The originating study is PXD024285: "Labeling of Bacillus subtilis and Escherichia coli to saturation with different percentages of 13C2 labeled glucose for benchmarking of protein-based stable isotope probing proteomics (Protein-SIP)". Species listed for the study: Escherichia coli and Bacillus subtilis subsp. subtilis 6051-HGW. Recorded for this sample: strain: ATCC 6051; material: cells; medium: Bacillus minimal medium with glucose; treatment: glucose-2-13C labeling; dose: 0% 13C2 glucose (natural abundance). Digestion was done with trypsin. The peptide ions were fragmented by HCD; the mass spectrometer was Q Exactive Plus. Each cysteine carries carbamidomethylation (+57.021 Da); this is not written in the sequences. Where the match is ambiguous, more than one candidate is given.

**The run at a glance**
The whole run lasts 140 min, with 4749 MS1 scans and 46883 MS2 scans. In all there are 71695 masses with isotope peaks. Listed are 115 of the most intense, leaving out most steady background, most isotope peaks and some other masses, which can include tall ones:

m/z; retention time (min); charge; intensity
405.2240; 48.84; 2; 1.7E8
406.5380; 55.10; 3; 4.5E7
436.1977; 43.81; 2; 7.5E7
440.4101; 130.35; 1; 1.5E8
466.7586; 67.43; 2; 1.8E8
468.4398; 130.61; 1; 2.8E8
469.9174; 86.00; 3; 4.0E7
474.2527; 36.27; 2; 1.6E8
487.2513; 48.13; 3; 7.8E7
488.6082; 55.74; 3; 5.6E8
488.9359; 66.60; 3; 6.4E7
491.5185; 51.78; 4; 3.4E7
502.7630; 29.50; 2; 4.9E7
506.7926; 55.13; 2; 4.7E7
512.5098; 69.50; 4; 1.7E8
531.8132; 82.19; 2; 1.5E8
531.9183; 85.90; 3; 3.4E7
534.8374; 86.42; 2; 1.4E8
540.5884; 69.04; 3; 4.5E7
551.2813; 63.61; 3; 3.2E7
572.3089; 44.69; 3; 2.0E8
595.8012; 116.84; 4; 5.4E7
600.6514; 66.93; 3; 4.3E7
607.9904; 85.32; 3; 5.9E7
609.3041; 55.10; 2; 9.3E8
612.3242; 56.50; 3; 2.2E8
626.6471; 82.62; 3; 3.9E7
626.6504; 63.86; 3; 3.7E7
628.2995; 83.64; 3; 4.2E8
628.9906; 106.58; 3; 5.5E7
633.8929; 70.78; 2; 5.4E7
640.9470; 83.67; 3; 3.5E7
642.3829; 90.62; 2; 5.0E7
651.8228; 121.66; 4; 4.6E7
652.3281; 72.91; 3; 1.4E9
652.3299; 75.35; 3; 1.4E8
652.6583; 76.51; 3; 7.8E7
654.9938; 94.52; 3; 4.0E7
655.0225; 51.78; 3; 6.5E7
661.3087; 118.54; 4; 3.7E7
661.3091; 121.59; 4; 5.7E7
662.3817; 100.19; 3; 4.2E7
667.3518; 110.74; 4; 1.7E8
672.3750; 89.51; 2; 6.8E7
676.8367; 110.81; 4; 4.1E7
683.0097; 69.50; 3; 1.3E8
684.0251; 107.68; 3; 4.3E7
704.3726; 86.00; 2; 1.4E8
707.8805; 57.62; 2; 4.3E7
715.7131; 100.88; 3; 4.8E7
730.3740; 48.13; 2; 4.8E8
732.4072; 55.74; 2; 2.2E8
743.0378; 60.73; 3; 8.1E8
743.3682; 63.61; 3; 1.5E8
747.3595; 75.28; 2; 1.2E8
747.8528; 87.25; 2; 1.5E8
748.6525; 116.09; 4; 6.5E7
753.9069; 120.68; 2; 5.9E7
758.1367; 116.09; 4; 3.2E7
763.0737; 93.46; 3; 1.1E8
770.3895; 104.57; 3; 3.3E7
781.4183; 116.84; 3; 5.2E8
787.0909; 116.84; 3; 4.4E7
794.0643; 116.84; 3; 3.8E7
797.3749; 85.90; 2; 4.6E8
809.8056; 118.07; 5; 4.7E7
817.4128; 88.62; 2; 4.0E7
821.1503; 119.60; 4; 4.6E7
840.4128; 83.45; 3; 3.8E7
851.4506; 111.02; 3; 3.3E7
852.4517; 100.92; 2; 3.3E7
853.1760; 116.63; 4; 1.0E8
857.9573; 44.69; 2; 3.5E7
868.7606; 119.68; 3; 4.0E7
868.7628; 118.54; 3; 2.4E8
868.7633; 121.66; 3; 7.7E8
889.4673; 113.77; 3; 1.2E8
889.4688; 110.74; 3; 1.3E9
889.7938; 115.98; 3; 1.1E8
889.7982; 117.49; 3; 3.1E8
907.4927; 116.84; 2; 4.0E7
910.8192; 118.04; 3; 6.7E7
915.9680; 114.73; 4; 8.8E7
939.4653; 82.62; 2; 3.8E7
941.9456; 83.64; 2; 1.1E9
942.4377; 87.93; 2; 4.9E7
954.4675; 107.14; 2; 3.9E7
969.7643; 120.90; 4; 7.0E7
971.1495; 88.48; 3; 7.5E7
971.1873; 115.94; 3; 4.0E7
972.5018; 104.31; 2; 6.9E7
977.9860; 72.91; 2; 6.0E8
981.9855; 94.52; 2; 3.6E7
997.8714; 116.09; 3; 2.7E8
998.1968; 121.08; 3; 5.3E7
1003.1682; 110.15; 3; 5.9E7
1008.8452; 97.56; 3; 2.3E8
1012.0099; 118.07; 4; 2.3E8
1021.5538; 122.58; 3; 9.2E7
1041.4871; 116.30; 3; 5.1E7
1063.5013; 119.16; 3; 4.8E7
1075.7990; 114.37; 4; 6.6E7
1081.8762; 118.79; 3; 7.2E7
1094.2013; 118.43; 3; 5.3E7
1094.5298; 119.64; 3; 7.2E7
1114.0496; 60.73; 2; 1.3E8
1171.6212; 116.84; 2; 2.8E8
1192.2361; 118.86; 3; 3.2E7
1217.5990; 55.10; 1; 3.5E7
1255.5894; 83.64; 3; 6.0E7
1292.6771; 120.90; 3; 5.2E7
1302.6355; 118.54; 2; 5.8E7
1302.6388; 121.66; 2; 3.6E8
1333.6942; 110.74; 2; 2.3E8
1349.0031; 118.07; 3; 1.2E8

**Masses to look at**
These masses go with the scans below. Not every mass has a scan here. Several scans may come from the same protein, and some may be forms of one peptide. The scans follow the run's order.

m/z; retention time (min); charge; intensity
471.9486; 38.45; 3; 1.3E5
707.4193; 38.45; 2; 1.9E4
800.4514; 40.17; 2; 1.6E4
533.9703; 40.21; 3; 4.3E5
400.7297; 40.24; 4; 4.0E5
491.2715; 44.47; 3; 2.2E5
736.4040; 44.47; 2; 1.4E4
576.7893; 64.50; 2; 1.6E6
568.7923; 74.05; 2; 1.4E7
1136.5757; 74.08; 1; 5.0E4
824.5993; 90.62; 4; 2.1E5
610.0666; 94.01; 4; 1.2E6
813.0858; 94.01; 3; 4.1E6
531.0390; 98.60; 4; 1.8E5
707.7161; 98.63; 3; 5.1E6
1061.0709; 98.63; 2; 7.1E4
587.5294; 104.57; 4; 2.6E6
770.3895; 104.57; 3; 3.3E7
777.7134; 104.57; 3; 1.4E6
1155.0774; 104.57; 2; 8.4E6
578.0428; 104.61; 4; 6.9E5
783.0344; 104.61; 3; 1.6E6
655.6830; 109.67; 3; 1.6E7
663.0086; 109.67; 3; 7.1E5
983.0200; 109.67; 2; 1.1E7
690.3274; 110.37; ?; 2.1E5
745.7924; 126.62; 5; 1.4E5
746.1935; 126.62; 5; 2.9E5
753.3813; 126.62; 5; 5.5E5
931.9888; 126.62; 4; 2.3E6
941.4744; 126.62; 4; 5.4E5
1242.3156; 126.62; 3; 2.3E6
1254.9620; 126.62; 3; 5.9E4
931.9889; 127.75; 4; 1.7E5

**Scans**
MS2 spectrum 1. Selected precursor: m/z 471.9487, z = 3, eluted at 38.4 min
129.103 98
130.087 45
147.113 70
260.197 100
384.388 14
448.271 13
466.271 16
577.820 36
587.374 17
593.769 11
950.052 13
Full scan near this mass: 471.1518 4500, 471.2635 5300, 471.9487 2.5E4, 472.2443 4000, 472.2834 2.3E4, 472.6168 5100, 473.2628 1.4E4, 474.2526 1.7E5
Peak labels: 129.103 = b_2^2+, 130.087 = y_1-NH3, 147.113 = y_1, 260.197 = y_2, 466.271 = precursor-NH3^3+, 577.820 = b_10^2+, 587.374 = y_5
Possible identities:
1. KKKPEDTIVDIK	0.90

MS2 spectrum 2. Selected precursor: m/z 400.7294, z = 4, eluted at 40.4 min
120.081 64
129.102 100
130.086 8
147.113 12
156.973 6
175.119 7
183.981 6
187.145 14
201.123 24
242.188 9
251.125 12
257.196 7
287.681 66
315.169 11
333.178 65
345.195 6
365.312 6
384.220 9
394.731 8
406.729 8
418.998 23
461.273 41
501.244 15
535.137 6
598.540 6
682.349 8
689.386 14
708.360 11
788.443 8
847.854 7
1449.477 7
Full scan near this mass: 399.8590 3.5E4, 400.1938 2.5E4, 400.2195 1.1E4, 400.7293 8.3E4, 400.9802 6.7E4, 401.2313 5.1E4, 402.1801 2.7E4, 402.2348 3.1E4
Peak labels: 129.102 = b_2^2+, 130.086 = y_1-NH3, 147.113 = y_1, 242.188 = internal IK, 257.196 = b_2, 287.681 = y_5^2+, 315.169 = y_3-H2O, 333.178 = y_3, 345.195 = y_6^2+, 394.731 = y_7^2+, 406.729 = b_7^2+, 461.273 = y_4, 682.349 = b_6-NH3, 689.386 = y_6, 788.443 = y_7
Possible identities:
1. KKPEDTIVDIKGEK	0.99

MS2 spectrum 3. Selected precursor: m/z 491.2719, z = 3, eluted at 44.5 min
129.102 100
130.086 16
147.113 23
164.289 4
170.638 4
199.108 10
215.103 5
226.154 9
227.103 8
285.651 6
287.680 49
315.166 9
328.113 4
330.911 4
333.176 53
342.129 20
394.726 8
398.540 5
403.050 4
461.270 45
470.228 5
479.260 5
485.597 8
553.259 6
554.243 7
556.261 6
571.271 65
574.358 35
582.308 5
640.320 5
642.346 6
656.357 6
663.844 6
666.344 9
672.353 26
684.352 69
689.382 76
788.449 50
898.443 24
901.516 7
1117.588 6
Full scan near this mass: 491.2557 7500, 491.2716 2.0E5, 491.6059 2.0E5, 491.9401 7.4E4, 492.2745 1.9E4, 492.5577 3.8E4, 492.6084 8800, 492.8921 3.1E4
Relative to scan 2, the neutral mass is about 128.09 Da lighter. The peaks in common include that scan's y_1, y_3, y_4, y_5^2+, y_6, y_7 and y_7^2+.
Peak labels: 129.102 = y_1-H2O, 130.086 = y_1-NH3, 147.113 = y_1, 215.103 = internal VD, 226.154 = b_2, 227.103 = b_4-NH3^2+, 287.680 = y_5^2+, 315.166 = y_3-H2O, 333.176 = y_3, 342.129 = internal PED, 394.726 = y_7^2+, 461.270 = y_4, 470.228 = b_4, 485.597 = precursor-NH3^3+, 553.259 = b_5-H2O, 554.243 = b_5-NH3, 556.261 = internal PEDTI, 571.271 = b_5, 574.358 = y_5, 656.357 = a_6, 663.844 = y_12-NH3^2+, 666.344 = b_6-H2O, 672.353 = y_12^2+, 684.352 = b_6, 689.382 = y_6, 788.449 = y_7, 898.443 = b_8
Possible identities:
1. KPEDTIVDIKGEK	0.99

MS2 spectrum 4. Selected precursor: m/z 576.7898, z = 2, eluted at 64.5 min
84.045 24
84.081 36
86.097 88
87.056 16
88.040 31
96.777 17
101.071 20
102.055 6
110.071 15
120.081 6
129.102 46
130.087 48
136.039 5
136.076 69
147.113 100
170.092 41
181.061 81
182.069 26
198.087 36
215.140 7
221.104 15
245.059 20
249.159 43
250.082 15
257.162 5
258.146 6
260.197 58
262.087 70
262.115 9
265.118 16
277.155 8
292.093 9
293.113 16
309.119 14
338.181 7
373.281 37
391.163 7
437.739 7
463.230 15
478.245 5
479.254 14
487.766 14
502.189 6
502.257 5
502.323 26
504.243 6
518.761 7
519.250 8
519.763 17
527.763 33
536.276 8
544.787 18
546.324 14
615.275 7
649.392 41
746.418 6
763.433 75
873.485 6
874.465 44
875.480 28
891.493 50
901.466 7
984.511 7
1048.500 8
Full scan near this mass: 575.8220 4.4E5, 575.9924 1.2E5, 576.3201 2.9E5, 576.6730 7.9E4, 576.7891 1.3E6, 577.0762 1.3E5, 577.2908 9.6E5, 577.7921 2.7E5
Peak labels: 84.045 = imm E-H2O, 84.081 = imm K-NH3, 86.097 = imm L/I, 87.056 = a_1, 101.071 = imm Q, 102.055 = imm E, 120.081 = imm F, 129.102 = y_1-H2O, 130.087 = y_1-NH3, 147.113 = y_1, 198.087 = b_2-CH4SO, 245.059 = b_2-NH3, 260.197 = y_2, 262.087 = b_2, 373.281 = y_3, 391.163 = internal NFE, 437.739 = y_7-NH3^2+, 487.766 = y_8-CH4SO^2+, 502.323 = y_4, 504.243 = internal NFEL, 519.763 = y_8^2+, 544.787 = precursor-CH4SO^2+, 649.392 = y_5, 763.433 = y_6, 873.485 = y_7-H2O, 874.465 = y_7-NH3, 891.493 = y_7
Possible identities:
1. NM(ox)QNFELLK	0.99

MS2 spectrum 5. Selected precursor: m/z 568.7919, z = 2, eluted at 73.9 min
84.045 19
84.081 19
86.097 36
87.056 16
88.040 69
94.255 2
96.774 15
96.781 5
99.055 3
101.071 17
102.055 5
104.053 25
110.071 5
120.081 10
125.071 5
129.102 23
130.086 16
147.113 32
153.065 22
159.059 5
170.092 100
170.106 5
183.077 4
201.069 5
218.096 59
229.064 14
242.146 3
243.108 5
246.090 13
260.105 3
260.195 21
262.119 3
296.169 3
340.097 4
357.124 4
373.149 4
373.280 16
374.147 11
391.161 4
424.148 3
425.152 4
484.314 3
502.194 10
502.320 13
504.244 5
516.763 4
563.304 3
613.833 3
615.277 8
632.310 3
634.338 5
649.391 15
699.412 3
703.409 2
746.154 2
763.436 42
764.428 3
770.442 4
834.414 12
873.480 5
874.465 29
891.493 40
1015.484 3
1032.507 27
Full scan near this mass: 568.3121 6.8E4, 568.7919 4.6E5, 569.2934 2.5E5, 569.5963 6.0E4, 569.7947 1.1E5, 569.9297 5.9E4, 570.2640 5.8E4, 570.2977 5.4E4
Relative to scan 4, the neutral mass is about 16.00 Da lighter. Shared peaks include that scan's y_1, y_2, y_3, y_4, y_5, y_6 and y_7. Moved by the same mass: that scan's b_2 to 246.090.
Peak labels: 84.045 = imm E-H2O, 84.081 = imm K-NH3, 86.097 = imm L/I, 87.056 = a_1, 101.071 = imm Q, 102.055 = imm E, 104.053 = imm M, 120.081 = imm F, 129.102 = y_1-H2O, 130.086 = y_1-NH3, 147.113 = y_1, 218.096 = a_2, 229.064 = b_2-NH3, 243.108 = internal QN, 246.090 = b_2, 260.105 = internal MQ, 260.195 = y_2, 262.119 = internal NF, 357.124 = b_3-NH3, 373.149 = internal NFE-H2O, 373.280 = y_3, 374.147 = b_3, 391.161 = internal NFE, 484.314 = y_4-H2O, 502.320 = y_4, 504.244 = internal NFEL, 649.391 = y_5, 763.436 = y_6, 873.480 = y_7-H2O, 874.465 = y_7-NH3, 891.493 = y_7
Possible identities:
1. NMQNFELLK	0.99

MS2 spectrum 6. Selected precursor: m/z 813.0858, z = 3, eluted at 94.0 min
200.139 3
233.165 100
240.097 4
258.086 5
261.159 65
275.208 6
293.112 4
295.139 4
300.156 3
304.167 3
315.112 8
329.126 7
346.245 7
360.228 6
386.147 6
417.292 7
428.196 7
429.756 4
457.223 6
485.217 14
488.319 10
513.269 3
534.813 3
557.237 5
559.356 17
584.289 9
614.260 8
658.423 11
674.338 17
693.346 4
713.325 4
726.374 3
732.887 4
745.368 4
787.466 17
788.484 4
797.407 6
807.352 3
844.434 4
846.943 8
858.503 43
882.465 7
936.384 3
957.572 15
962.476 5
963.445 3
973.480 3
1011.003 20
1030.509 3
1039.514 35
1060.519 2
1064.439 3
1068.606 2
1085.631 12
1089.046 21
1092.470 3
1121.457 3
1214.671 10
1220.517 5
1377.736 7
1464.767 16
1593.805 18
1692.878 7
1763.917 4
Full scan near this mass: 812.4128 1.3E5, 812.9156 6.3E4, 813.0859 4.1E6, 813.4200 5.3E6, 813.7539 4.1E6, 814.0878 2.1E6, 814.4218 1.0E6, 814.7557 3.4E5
Peak labels: 200.139 = internal AK, 233.165 = a_2, 261.159 = b_2, 275.208 = y_2, 293.112 = internal YE, 300.156 = internal AVE, 315.112 = internal GPC, 329.126 = internal PCA, 346.245 = y_3, 360.228 = b_3, 386.147 = internal GPCA, 428.196 = internal PCAV, 429.756 = y_9^2+, 488.319 = y_5, 557.237 = internal PCAVE, 559.356 = y_6, 658.423 = y_7, 674.338 = b_6, 693.346 = y_20^3+, 732.887 = y_14^2+, 745.368 = b_7, 787.466 = y_8, 797.407 = y_15^2+, 844.434 = b_8, 846.943 = y_16^2+, 858.503 = y_9, 882.465 = y_17^2+, 957.572 = y_10, 962.476 = y_18^2+, 973.480 = b_9, 1011.003 = y_19^2+, 1030.509 = y_20-H2O^2+, 1039.514 = y_20^2+, 1060.519 = b_10, 1068.606 = y_11-NH3, 1085.631 = y_11, 1089.046 = y_21^2+, 1214.671 = y_12, 1377.736 = y_13, 1464.767 = y_14, 1593.805 = y_15, 1692.878 = y_16, 1763.917 = y_17
Possible identities:
1. FIVGPCAVESYEQVAEVAAAAKK	0.99

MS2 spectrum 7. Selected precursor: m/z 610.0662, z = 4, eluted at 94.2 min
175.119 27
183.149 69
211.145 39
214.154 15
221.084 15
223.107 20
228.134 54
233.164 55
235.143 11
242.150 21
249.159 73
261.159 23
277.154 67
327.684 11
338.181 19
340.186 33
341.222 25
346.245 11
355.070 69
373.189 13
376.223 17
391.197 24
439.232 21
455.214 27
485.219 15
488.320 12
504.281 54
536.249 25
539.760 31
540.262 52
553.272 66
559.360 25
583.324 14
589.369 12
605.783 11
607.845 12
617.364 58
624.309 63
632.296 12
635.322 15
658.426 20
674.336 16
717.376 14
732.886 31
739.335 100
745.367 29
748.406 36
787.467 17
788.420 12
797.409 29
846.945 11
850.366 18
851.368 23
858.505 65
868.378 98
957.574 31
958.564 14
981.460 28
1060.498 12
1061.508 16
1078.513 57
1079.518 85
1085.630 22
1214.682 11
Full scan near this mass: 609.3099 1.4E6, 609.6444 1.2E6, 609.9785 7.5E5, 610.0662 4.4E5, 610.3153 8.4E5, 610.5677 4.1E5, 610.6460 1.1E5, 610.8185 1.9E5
The same neutral mass as scan 6, in a different charge state and at about the same time. The peaks in common include that scan's y_8, y_9, y_10, y_11, y_12, y_14^2+, y_15^2+ and y_16^2+.
Peak labels: 233.164 = a_2, 242.150 = internal VAA, 261.159 = b_2, 346.245 = y_3, 488.320 = y_5, 559.360 = y_6, 607.845 = y_12^2+, 658.426 = y_7, 674.336 = b_6, 717.376 = a_7, 732.886 = y_14^2+, 745.367 = b_7, 787.467 = y_8, 797.409 = y_15^2+, 846.945 = y_16^2+, 858.505 = y_9, 957.574 = y_10, 1085.630 = y_11, 1214.682 = y_12
Possible identities:
1. FIVGPCAVESYEQVAEVAAAAKK	0.99
Another precursor seems to contribute: LYVQIMPLEDANTYR (3+, m/z 609.31): 175.119 = y_1, 277.154 = b_2, 338.181 = y_2, 376.223 = b_3, 439.232 = y_3, 504.281 = b_4, 553.272 = y_4, 617.364 = b_5, 624.309 = y_5, 739.335 = y_6, 748.406 = b_6, 868.378 = y_7, 981.460 = y_8, 1078.513 = y_9

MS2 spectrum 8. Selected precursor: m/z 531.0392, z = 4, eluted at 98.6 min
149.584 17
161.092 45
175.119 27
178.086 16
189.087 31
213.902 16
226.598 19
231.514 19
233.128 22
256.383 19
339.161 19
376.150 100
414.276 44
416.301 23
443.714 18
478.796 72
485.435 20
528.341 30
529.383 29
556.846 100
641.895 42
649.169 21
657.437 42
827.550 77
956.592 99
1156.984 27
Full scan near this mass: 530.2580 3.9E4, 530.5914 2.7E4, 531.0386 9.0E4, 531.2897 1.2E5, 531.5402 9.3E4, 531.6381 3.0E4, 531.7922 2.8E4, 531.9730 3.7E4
Peak labels: 161.092 = a_2, 175.119 = y_1, 189.087 = b_2, 376.150 = internal PYD, 414.276 = y_7^2+, 416.301 = y_3, 478.796 = y_8^2+, 528.341 = y_9^2+, 529.383 = y_4, 556.846 = y_10^2+, 641.895 = y_12^2+, 657.437 = y_5, 827.550 = y_7, 956.592 = y_8
Possible identities:
1. TSPYDFQGLGVEGLQILKR	0.99

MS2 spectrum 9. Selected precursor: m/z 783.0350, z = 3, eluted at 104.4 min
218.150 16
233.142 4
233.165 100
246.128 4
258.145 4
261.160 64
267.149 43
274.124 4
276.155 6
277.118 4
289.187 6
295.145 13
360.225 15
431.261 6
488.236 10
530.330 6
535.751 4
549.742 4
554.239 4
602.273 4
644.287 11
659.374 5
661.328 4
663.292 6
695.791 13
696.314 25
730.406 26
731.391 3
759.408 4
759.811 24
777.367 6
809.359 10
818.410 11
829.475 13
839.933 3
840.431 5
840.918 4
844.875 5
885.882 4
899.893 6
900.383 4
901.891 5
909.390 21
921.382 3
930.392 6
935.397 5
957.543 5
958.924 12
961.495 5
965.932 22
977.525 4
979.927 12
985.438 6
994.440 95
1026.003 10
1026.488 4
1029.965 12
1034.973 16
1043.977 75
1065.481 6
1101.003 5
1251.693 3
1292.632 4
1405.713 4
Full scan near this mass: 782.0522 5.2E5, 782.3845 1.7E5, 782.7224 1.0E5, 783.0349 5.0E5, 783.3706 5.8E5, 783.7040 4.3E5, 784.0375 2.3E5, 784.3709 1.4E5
Relative to scan 6, the neutral mass is about 90.15 Da lighter. Shared peaks include scan 6's b_2 and b_3. Moved by the same mass, divided by the ion's charge: scan 6's y_19^2+ to 965.932 (y_18^2+ here), y_20^2+ to 994.440 (y_19^2+ here), y_20^3+ to 663.292 (y_19^3+ here), y_21^2+ to 1043.977 (y_20^2+ here).
Peak labels: 218.150 = y_2, 233.165 = a_2, 261.160 = b_2, 289.187 = y_3, 360.225 = b_3, 431.261 = y_5, 530.330 = y_6, 659.374 = y_7, 663.292 = y_19^3+, 730.406 = y_8, 777.367 = precursor-NH3^3+, 829.475 = y_9, 957.543 = y_10, 965.932 = y_18^2+, 985.438 = y_19-H2O^2+, 994.440 = y_19^2+, 1034.973 = y_20-H2O^2+, 1043.977 = y_20^2+
Possible identities:
1. FIVGPCAVESYEQVAEVAAAAK with a calcium ion in place of two protons (+37.947 Da) (unlocalised)	0.90

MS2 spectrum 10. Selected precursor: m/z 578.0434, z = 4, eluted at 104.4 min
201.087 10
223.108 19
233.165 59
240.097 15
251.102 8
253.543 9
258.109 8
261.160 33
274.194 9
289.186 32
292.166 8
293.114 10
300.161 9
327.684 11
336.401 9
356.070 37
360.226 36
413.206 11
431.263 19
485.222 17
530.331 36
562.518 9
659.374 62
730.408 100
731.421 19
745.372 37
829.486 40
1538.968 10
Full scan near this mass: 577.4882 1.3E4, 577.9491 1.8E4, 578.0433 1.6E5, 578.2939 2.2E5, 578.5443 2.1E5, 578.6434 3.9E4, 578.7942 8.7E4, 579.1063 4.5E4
Compared with scan 9, the neutral mass is about 37.94 Da lighter. The peaks in common include scan 9's b_2, b_3, y_3, y_5, y_6, y_7, y_8 and y_9.
Peak labels: 201.087 = internal AE, 223.108 = internal SY-CO, 233.165 = a_2, 240.097 = internal EQ-H2O, 251.102 = internal SY, 258.109 = internal EQ, 261.160 = b_2, 289.186 = y_3, 293.114 = internal YE, 360.226 = b_3, 431.263 = y_5, 530.331 = y_6, 659.374 = y_7, 730.408 = y_8, 745.372 = b_7, 829.486 = y_9
Possible identities:
1. FIVGPCAVESYEQVAEVAAAAK	0.90

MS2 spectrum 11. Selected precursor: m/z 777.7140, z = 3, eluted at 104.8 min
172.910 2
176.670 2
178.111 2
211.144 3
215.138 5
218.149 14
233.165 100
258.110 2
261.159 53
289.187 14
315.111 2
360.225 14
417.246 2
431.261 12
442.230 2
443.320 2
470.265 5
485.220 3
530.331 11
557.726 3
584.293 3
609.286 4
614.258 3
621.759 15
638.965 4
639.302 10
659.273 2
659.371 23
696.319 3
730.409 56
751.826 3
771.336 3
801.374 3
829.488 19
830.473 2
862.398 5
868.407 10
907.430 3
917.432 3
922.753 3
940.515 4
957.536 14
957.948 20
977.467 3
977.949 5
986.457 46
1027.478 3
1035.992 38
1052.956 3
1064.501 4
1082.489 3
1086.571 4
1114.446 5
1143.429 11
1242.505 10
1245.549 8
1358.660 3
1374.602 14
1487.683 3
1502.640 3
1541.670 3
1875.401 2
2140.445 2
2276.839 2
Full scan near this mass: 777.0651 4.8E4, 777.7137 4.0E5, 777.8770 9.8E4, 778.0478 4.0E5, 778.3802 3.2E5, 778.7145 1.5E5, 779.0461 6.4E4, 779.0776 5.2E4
Relative to scan 10, this peptide measures about 21.98 Da heavier. The peaks in common include scan 10's b_2, b_3, y_3, y_5, y_6, y_7 and y_8.
Peak labels: 218.149 = y_2, 233.165 = a_2, 258.110 = internal EQ, 261.159 = b_2, 289.187 = y_3, 315.111 = internal GPC, 360.225 = b_3, 417.246 = b_4, 431.261 = y_5, 470.265 = y_10-H2O^2+, 530.331 = y_6, 659.371 = y_7, 730.409 = y_8, 940.515 = y_10-NH3, 957.536 = y_10, 957.948 = y_18^2+, 977.949 = y_19-NH3^2+, 986.457 = y_19^2+, 1027.478 = y_20-NH3^2+, 1035.992 = y_20^2+, 1082.489 = b_10, 1086.571 = y_11, 1245.549 = b_11, 1374.602 = b_12, 1487.683 = y_14, 1502.640 = b_13
Possible identities:
1. FIVGPCAVESYEQVAEVAAAAK with a sodium ion in place of a proton (+21.982 Da); the site is not settled	0.90

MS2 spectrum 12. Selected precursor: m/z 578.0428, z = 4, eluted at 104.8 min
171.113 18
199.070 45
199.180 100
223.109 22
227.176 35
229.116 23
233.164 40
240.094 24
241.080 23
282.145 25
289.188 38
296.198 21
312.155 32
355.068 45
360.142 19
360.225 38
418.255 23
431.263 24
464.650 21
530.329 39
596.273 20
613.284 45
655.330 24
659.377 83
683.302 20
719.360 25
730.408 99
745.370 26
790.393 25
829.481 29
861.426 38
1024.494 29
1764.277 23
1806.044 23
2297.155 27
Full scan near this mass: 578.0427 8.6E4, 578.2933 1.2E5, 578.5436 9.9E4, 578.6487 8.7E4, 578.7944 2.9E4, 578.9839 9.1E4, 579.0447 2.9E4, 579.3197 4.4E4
The same precursor as scan 10 and at about the same time. The peaks in common include scan 10's b_3, b_7, y_3, y_5, y_6, y_7, y_8 and y_9.
Peak labels: 233.164 = a_2, 289.188 = y_3, 360.225 = b_3, 431.263 = y_5, 530.329 = y_6, 659.377 = y_7, 730.408 = y_8, 745.370 = b_7, 829.481 = y_9
Possible identities:
1. FIVGPCAVESYEQVAEVAAAAK	0.90

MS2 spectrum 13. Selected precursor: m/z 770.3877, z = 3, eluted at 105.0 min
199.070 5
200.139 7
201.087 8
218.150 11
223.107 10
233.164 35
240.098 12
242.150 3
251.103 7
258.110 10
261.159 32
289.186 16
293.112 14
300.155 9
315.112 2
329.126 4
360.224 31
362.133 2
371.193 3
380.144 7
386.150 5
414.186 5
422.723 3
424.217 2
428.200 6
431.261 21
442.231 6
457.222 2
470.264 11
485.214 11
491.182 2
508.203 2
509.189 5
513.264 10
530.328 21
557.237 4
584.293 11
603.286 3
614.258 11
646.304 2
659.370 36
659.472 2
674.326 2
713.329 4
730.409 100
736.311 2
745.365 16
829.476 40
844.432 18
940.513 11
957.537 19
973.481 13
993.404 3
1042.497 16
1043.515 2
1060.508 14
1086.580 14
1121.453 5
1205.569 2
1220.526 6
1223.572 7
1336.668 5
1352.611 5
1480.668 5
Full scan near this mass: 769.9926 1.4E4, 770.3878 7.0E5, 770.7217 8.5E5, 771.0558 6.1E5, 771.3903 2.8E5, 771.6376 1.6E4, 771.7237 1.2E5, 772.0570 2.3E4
The same neutral mass as scan 12, in a different charge state and at about the same time. Recurring here: scan 12's b_3, b_7, y_3, y_5, y_6, y_7, y_8 and y_9.
Peak labels: 200.139 = y_2-H2O, 201.087 = internal AE, 218.150 = y_2, 223.107 = internal SY-CO, 233.164 = a_2, 242.150 = internal VAA, 251.103 = internal SY, 261.159 = b_2, 289.186 = y_3, 293.112 = internal YE, 300.155 = internal AVE, 315.112 = internal GPC, 329.126 = internal PCA, 360.224 = b_3, 362.133 = internal ESY-H2O, 371.193 = internal AEVA, 380.144 = internal ESY, 386.150 = internal GPCA, 431.261 = y_5, 470.264 = y_10-H2O^2+, 508.203 = internal SYEQ, 509.189 = internal ESYE, 530.328 = y_6, 557.237 = internal PCAVE, 659.370 = y_7, 674.326 = b_6, 730.409 = y_8, 745.365 = b_7, 829.476 = y_9, 844.432 = b_8, 940.513 = y_10-NH3, 957.537 = y_10, 973.481 = b_9, 1042.497 = b_10-H2O, 1060.508 = b_10, 1086.580 = y_11, 1205.569 = b_11-H2O, 1223.572 = b_11, 1336.668 = y_13, 1352.611 = b_12, 1480.668 = b_13
Possible identities:
1. FIVGPCAVESYEQVAEVAAAAK	0.99

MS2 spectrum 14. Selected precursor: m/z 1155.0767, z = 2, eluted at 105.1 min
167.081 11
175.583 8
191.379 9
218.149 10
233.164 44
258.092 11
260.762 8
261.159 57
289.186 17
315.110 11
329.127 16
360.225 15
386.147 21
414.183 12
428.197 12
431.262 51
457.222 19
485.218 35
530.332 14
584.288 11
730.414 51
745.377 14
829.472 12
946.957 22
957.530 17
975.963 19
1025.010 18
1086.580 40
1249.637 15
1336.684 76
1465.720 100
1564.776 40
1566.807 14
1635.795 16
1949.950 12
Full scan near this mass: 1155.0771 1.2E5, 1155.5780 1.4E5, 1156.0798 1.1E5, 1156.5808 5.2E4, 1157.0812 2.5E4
Same neutral mass as scan 13, at another charge and at about the same time. The peaks in common include scan 13's y_3, y_5, y_6, y_8, y_9, y_10, y_11 and y_13.
Peak labels: 218.149 = y_2, 233.164 = a_2, 258.092 = internal PC, 261.159 = b_2, 289.186 = y_3, 315.110 = internal GPC, 329.127 = internal PCA, 360.225 = b_3, 386.147 = internal GPCA, 414.183 = internal VGPC, 428.197 = internal PCAV, 431.262 = y_5, 530.332 = y_6, 730.414 = y_8, 745.377 = b_7, 829.472 = y_9, 946.957 = y_18^2+, 957.530 = y_10, 1025.010 = y_20^2+, 1086.580 = y_11, 1249.637 = y_12, 1336.684 = y_13, 1465.720 = y_14, 1564.776 = y_15, 1635.795 = y_16, 1949.950 = b_18
Possible identities:
1. FIVGPCAVESYEQVAEVAAAAK	0.99

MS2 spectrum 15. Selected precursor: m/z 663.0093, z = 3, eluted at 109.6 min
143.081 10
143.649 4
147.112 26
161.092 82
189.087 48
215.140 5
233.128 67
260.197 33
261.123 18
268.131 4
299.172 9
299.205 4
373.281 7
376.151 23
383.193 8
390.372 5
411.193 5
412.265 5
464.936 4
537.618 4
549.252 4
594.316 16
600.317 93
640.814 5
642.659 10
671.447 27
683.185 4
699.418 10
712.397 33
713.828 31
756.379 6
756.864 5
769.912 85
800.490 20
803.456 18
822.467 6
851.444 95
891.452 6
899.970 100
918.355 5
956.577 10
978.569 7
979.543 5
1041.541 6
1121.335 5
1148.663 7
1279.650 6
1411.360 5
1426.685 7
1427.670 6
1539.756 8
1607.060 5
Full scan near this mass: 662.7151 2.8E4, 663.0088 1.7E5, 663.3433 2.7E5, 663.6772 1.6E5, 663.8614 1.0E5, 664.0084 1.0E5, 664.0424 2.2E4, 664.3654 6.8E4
Peak labels: nothing assigned
Possible identities: not identified

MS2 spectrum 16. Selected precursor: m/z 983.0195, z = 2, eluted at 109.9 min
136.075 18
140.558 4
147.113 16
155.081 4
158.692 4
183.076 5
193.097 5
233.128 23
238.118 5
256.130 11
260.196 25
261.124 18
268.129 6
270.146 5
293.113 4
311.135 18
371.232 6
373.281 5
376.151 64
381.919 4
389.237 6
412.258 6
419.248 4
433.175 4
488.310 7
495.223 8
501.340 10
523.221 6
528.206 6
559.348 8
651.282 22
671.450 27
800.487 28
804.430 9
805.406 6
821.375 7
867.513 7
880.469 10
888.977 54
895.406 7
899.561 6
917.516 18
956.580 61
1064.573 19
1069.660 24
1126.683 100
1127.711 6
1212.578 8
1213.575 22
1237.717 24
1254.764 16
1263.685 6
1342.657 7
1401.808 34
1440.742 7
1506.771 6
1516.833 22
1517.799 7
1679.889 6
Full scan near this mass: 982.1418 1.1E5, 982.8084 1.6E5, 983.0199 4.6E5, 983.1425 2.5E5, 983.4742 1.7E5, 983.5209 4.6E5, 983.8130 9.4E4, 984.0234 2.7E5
Compared with scan 8, the neutral mass is about 156.10 Da lighter. Moved by the same mass: that scan's y_3 to 260.196 (y_2 here), y_4 to 373.281 (y_3 here), y_5 to 501.340 (y_4 here), y_7 to 671.450 (y_6 here), y_8 to 800.487 (y_7 here).
Peak labels: 136.075 = imm Y, 147.113 = y_1, 233.128 = internal PY-CO, 260.196 = y_2, 261.124 = internal PY, 268.129 = b_3-H2O, 373.281 = y_3, 376.151 = internal PYD, 412.258 = internal GLQI, 501.340 = y_4, 523.221 = internal PYDF, 671.450 = y_6, 800.487 = y_7, 880.469 = y_16-NH3^2+, 888.977 = y_16^2+, 899.561 = y_8, 956.580 = y_9, 1069.660 = y_10, 1126.683 = y_11, 1237.717 = y_12-NH3, 1401.808 = y_13, 1516.833 = y_14, 1679.889 = y_15
Possible identities:
1. TSPYDFQGLGVEGLQILK	0.99

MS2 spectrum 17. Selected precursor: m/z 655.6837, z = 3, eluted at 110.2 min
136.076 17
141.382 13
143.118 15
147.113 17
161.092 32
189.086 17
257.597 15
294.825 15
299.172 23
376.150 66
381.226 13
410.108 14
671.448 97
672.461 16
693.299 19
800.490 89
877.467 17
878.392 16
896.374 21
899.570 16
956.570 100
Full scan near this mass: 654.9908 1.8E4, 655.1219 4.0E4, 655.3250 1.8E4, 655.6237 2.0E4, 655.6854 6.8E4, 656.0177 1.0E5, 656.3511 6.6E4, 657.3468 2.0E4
The same neutral mass as scan 16, at another charge and at about the same time. Shared peaks include that scan's y_1, y_6, y_7, y_8 and y_9.
Peak labels: 136.076 = imm Y, 147.113 = y_1, 161.092 = a_2, 189.086 = b_2, 299.172 = internal QGL, 376.150 = internal PYD, 671.448 = y_6, 693.299 = b_6-H2O, 800.490 = y_7, 896.374 = b_8, 899.570 = y_8, 956.570 = y_9
Possible identities:
1. TSPYDFQGLGVEGLQILK	0.90

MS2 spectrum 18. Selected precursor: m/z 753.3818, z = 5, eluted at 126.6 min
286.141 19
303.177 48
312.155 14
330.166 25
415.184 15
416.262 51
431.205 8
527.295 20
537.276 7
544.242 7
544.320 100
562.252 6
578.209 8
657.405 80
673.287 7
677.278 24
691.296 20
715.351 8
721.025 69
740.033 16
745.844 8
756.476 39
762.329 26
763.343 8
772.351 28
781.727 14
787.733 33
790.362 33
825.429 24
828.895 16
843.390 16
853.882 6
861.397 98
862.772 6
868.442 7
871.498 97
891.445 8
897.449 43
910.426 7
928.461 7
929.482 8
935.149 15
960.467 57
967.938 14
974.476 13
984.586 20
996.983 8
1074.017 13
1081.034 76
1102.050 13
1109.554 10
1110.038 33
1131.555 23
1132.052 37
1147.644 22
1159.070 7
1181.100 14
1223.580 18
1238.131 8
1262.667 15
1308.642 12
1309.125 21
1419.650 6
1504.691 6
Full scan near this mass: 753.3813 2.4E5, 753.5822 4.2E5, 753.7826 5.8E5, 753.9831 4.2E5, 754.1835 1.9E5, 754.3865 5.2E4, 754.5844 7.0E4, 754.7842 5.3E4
Peak labels: 286.141 = b_3, 303.177 = y_3, 312.155 = internal ISE-H2O, 330.166 = internal ISE, 415.184 = b_4, 416.262 = y_4, 527.295 = y_5-NH3, 544.242 = b_5-H2O, 544.320 = y_5, 562.252 = b_5, 657.405 = y_6, 677.278 = b_6, 721.025 = y_19^3+, 756.476 = y_7, 772.351 = b_7-H2O, 787.733 = y_21^3+, 790.362 = b_7, 825.429 = y_22^3+, 843.390 = b_8-H2O, 861.397 = b_8, 868.442 = y_23^3+, 871.498 = y_8, 897.449 = y_24^3+, 928.461 = y_16^2+, 935.149 = y_25^3+, 960.467 = b_9, 984.586 = y_9, 996.983 = y_17^2+, 1081.034 = y_19^2+, 1131.555 = y_20^2+, 1132.052 = y_20^2+ isotope, 1147.644 = y_10, 1181.100 = y_21^2+, 1262.667 = y_11, 1308.642 = b_24^2+
Possible identities:
1. VADEFDLAVISEIVTPAHIEEALDYIDVIQIGAR plus a calcium ion in place of two protons (+37.947 Da), site not determined	0.90

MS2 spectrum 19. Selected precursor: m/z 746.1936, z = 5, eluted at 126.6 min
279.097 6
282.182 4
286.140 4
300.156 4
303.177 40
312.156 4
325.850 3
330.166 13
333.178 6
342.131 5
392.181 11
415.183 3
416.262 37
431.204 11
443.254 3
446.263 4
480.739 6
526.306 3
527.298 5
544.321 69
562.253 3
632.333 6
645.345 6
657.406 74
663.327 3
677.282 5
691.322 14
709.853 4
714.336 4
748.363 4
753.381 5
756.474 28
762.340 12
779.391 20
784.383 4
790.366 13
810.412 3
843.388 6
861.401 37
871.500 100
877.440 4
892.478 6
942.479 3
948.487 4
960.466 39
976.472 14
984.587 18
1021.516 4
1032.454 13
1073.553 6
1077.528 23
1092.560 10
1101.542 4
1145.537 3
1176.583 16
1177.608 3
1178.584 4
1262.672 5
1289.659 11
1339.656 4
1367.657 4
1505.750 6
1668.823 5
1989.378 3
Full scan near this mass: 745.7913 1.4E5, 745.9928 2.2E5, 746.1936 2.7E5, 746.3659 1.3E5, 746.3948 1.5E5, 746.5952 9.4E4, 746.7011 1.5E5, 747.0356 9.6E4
Peak labels: 279.097 = internal DY, 286.140 = b_3, 300.156 = internal DLA, 303.177 = y_3, 312.156 = internal ISE-H2O, 330.166 = internal ISE, 392.181 = internal LDY, 415.183 = b_4, 416.262 = y_4, 443.254 = internal ISEI, 527.298 = y_5-NH3, 544.321 = y_5, 562.253 = b_5, 657.406 = y_6, 677.282 = b_6, 756.474 = y_7, 790.366 = b_7, 843.388 = b_8-H2O, 861.401 = b_8, 871.500 = y_8, 960.466 = b_9, 984.587 = y_9, 1073.553 = b_10, 1262.672 = y_11, 1289.659 = b_24^2+
Possible identities:
1. VADEFDLAVISEIVTPAHIEEALDYIDVIQIGAR with an M+2 precursor	0.99

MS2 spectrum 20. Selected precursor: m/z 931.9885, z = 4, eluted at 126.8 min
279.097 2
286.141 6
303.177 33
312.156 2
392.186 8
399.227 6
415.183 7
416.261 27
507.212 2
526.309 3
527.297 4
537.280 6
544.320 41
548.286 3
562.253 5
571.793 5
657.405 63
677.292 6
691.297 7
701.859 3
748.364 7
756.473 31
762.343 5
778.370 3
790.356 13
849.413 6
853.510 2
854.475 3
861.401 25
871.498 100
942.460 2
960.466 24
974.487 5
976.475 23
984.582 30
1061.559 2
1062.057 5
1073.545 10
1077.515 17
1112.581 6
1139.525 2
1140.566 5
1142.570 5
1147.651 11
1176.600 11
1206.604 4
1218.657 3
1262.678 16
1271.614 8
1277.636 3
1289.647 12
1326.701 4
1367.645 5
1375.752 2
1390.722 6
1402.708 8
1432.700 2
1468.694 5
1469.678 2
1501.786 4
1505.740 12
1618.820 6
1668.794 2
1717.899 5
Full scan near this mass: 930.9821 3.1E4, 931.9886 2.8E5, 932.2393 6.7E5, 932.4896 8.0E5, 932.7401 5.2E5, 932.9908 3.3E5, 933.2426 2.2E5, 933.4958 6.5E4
Against scan 18, the neutral mass is about 37.95 Da lighter. Shared peaks include that scan's y_4, y_5, y_6, y_7, y_8, y_9, y_10 and y_11. Shifted by that mass, divided by the ion's charge: that scan's y_19^2+ to 1062.057, y_20^2+ to 1112.581.
Peak labels: 279.097 = internal DY, 286.141 = b_3, 303.177 = y_3, 399.227 = y_4-NH3, 415.183 = b_4, 416.261 = y_4, 507.212 = internal DYID, 527.297 = y_5-NH3, 544.320 = y_5, 548.286 = internal PAHIE, 562.253 = b_5, 657.405 = y_6, 756.473 = y_7, 790.356 = b_7, 854.475 = y_8-NH3, 861.401 = b_8, 871.498 = y_8, 942.460 = b_9-H2O, 960.466 = b_9, 984.582 = y_9, 1062.057 = y_19^2+, 1073.545 = b_10, 1112.581 = y_20^2+, 1142.570 = b_11-H2O, 1147.651 = y_10, 1218.657 = y_22^2+, 1262.678 = y_11, 1271.614 = b_12-H2O, 1289.647 = b_12, 1326.701 = y_24^2+, 1375.752 = y_12, 1402.708 = b_13, 1501.786 = b_14
Possible identities:
1. VADEFDLAVISEIVTPAHIEEALDYIDVIQIGAR	0.99

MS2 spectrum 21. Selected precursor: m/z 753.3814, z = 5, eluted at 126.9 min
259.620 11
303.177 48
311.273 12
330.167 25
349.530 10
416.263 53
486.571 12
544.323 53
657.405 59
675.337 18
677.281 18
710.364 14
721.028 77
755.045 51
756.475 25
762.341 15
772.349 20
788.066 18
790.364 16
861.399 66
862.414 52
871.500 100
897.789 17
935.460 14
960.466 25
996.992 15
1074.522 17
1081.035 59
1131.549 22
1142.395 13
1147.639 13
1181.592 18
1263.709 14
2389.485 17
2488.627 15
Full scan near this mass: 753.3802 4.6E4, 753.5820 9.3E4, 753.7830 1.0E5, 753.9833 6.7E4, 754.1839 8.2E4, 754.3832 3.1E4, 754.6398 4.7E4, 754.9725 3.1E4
Peak labels: 303.177 = y_3, 330.167 = internal ISE, 416.263 = y_4, 544.323 = y_5, 657.405 = y_6, 677.281 = b_6, 721.028 = y_19^3+, 756.475 = y_7, 772.349 = b_7-H2O, 790.364 = b_7, 861.399 = b_8, 871.500 = y_8, 960.466 = b_9, 996.992 = y_17^2+, 1081.035 = y_19^2+, 1131.549 = y_20^2+, 1147.639 = y_10
Possible identities:
1. VADEFDLAVISEIVTPAHIEEALDYIDVIQIGAR, carrying a calcium ion in place of two protons (+37.947 Da) at an undetermined site	0.40

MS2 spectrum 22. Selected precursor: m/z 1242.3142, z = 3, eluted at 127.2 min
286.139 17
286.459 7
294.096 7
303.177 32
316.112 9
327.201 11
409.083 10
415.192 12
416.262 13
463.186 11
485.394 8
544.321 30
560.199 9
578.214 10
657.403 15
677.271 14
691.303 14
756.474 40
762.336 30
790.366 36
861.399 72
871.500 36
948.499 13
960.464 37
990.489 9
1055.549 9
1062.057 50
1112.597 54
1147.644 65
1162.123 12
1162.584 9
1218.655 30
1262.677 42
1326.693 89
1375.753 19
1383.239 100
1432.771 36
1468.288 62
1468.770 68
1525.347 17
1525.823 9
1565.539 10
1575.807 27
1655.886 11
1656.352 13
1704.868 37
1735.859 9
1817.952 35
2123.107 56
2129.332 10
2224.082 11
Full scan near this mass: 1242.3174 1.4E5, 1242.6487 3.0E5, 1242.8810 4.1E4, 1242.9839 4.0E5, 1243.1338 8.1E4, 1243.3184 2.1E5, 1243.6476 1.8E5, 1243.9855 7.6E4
Same neutral mass as scan 20, in a different charge state and at about the same time. The peaks in common include that scan's y_8, y_10, y_11, y_12, y_19^2+, y_20^2+, y_22^2+ and y_24^2+.
Peak labels: 286.139 = b_3, 303.177 = y_3, 316.112 = internal ADE, 416.262 = y_4, 544.321 = y_5, 657.403 = y_6, 677.271 = b_6, 756.474 = y_7, 790.366 = b_7, 861.399 = b_8, 871.500 = y_8, 960.464 = b_9, 1055.549 = b_10-H2O, 1062.057 = y_19^2+, 1112.597 = y_20^2+, 1147.644 = y_10, 1162.123 = y_21^2+, 1218.655 = y_22^2+, 1262.677 = y_11, 1326.693 = y_24^2+, 1375.753 = y_12, 1383.239 = y_25^2+, 1432.771 = y_26^2+, 1468.288 = y_27^2+, 1655.886 = y_30^2+, 1704.868 = y_15, 1817.952 = y_16, 2123.107 = y_19
Possible identities:
1. VADEFDLAVISEIVTPAHIEEALDYIDVIQIGAR	0.99

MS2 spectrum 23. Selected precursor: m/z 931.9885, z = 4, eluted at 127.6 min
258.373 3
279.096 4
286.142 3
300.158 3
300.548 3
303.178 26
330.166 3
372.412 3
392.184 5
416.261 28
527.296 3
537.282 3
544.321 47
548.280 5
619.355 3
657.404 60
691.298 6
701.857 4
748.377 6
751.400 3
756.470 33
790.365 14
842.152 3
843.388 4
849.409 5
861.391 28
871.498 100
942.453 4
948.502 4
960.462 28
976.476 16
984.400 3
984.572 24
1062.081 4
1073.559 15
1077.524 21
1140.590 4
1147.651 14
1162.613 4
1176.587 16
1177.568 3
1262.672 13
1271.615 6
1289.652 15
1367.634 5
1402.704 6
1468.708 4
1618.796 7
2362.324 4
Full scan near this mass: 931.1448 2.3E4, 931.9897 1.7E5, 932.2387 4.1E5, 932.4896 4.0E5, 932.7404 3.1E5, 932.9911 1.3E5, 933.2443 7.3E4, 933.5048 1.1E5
Same precursor as scan 20. Recurring here: that scan's y_4, y_5, y_6, y_7, y_8, y_9, y_10 and y_11.
Peak labels: 279.096 = internal DY, 286.142 = b_3, 300.158 = internal DLA, 303.178 = y_3, 330.166 = internal ISE, 392.184 = internal LDY, 416.261 = y_4, 527.296 = y_5-NH3, 544.321 = y_5, 548.280 = internal PAHIE, 657.404 = y_6, 756.470 = y_7, 790.365 = b_7, 843.388 = b_8-H2O, 861.391 = b_8, 871.498 = y_8, 942.453 = b_9-H2O, 960.462 = b_9, 984.572 = y_9, 1062.081 = y_19^2+, 1073.559 = b_10, 1147.651 = y_10, 1262.672 = y_11, 1271.615 = b_12-H2O, 1289.652 = b_24^2+, 1402.704 = b_13
Possible identities:
1. VADEFDLAVISEIVTPAHIEEALDYIDVIQIGAR	0.90

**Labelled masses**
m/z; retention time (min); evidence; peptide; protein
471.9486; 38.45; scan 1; KKKPEDTIVDIK; aroA
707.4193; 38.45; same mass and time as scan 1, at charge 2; KKKPEDTIVDIK; aroA
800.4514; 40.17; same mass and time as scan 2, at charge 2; KKPEDTIVDIKGEK; aroA
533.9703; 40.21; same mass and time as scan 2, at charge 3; KKPEDTIVDIKGEK; aroA
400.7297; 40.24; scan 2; KKPEDTIVDIKGEK; aroA
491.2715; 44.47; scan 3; KPEDTIVDIKGEK; aroA
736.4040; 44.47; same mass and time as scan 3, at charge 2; KPEDTIVDIKGEK; aroA
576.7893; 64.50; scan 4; NM(ox)QNFELLK; aroA
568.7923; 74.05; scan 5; NMQNFELLK; aroA
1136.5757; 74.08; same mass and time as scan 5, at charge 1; NMQNFELLK; aroA
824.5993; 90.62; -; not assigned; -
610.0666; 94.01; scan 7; FIVGPCAVESYEQVAEVAAAAKK; aroA
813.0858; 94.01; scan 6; FIVGPCAVESYEQVAEVAAAAKK; aroA
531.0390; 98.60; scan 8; TSPYDFQGLGVEGLQILKR; aroA
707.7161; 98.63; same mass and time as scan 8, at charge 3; TSPYDFQGLGVEGLQILKR; aroA
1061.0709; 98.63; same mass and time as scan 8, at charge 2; TSPYDFQGLGVEGLQILKR; aroA
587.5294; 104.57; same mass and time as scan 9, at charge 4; FIVGPCAVESYEQVAEVAAAAK with a calcium ion in place of two protons (+37.947 Da) (unlocalised); aroA
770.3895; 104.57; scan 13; FIVGPCAVESYEQVAEVAAAAK; aroA
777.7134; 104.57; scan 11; FIVGPCAVESYEQVAEVAAAAK with a sodium ion in place of a proton (+21.982 Da); the site is not settled; aroA
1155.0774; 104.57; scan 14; FIVGPCAVESYEQVAEVAAAAK; aroA
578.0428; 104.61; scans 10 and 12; FIVGPCAVESYEQVAEVAAAAK; aroA
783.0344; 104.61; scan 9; FIVGPCAVESYEQVAEVAAAAK with a calcium ion in place of two protons (+37.947 Da); the site is not settled; aroA
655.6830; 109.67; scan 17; TSPYDFQGLGVEGLQILK; aroA
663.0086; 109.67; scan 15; not assigned; -
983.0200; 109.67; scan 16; TSPYDFQGLGVEGLQILK; aroA
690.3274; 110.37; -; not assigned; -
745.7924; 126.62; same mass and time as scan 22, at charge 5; VADEFDLAVISEIVTPAHIEEALDYIDVIQIGAR; aroA
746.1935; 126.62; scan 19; VADEFDLAVISEIVTPAHIEEALDYIDVIQIGAR with an M+2 precursor; aroA
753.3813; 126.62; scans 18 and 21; VADEFDLAVISEIVTPAHIEEALDYIDVIQIGAR, carrying a calcium ion in place of two protons (+37.947 Da) at an undetermined site; aroA
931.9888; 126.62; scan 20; VADEFDLAVISEIVTPAHIEEALDYIDVIQIGAR; aroA
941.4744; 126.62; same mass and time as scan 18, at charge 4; VADEFDLAVISEIVTPAHIEEALDYIDVIQIGAR, carrying a calcium ion in place of two protons (+37.947 Da) at an undetermined site; aroA
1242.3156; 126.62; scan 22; VADEFDLAVISEIVTPAHIEEALDYIDVIQIGAR; aroA
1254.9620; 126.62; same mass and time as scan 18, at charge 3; VADEFDLAVISEIVTPAHIEEALDYIDVIQIGAR plus a calcium ion in place of two protons (+37.947 Da), site not determined; aroA
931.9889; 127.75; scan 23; VADEFDLAVISEIVTPAHIEEALDYIDVIQIGAR; aroA

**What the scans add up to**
- Scans 1, 2, 3, 4, 5, 6, 7, 8, 9, 10, 11, 12, 13, 14, 16, 17, 18, 19, 20, 22 and 23: 9 peptides of Protein AroA(G) (aroA, P39912). These scans cover residues 99-113, 121-143 and 158-219 of its 358 residues. Scan 21 may belong here too.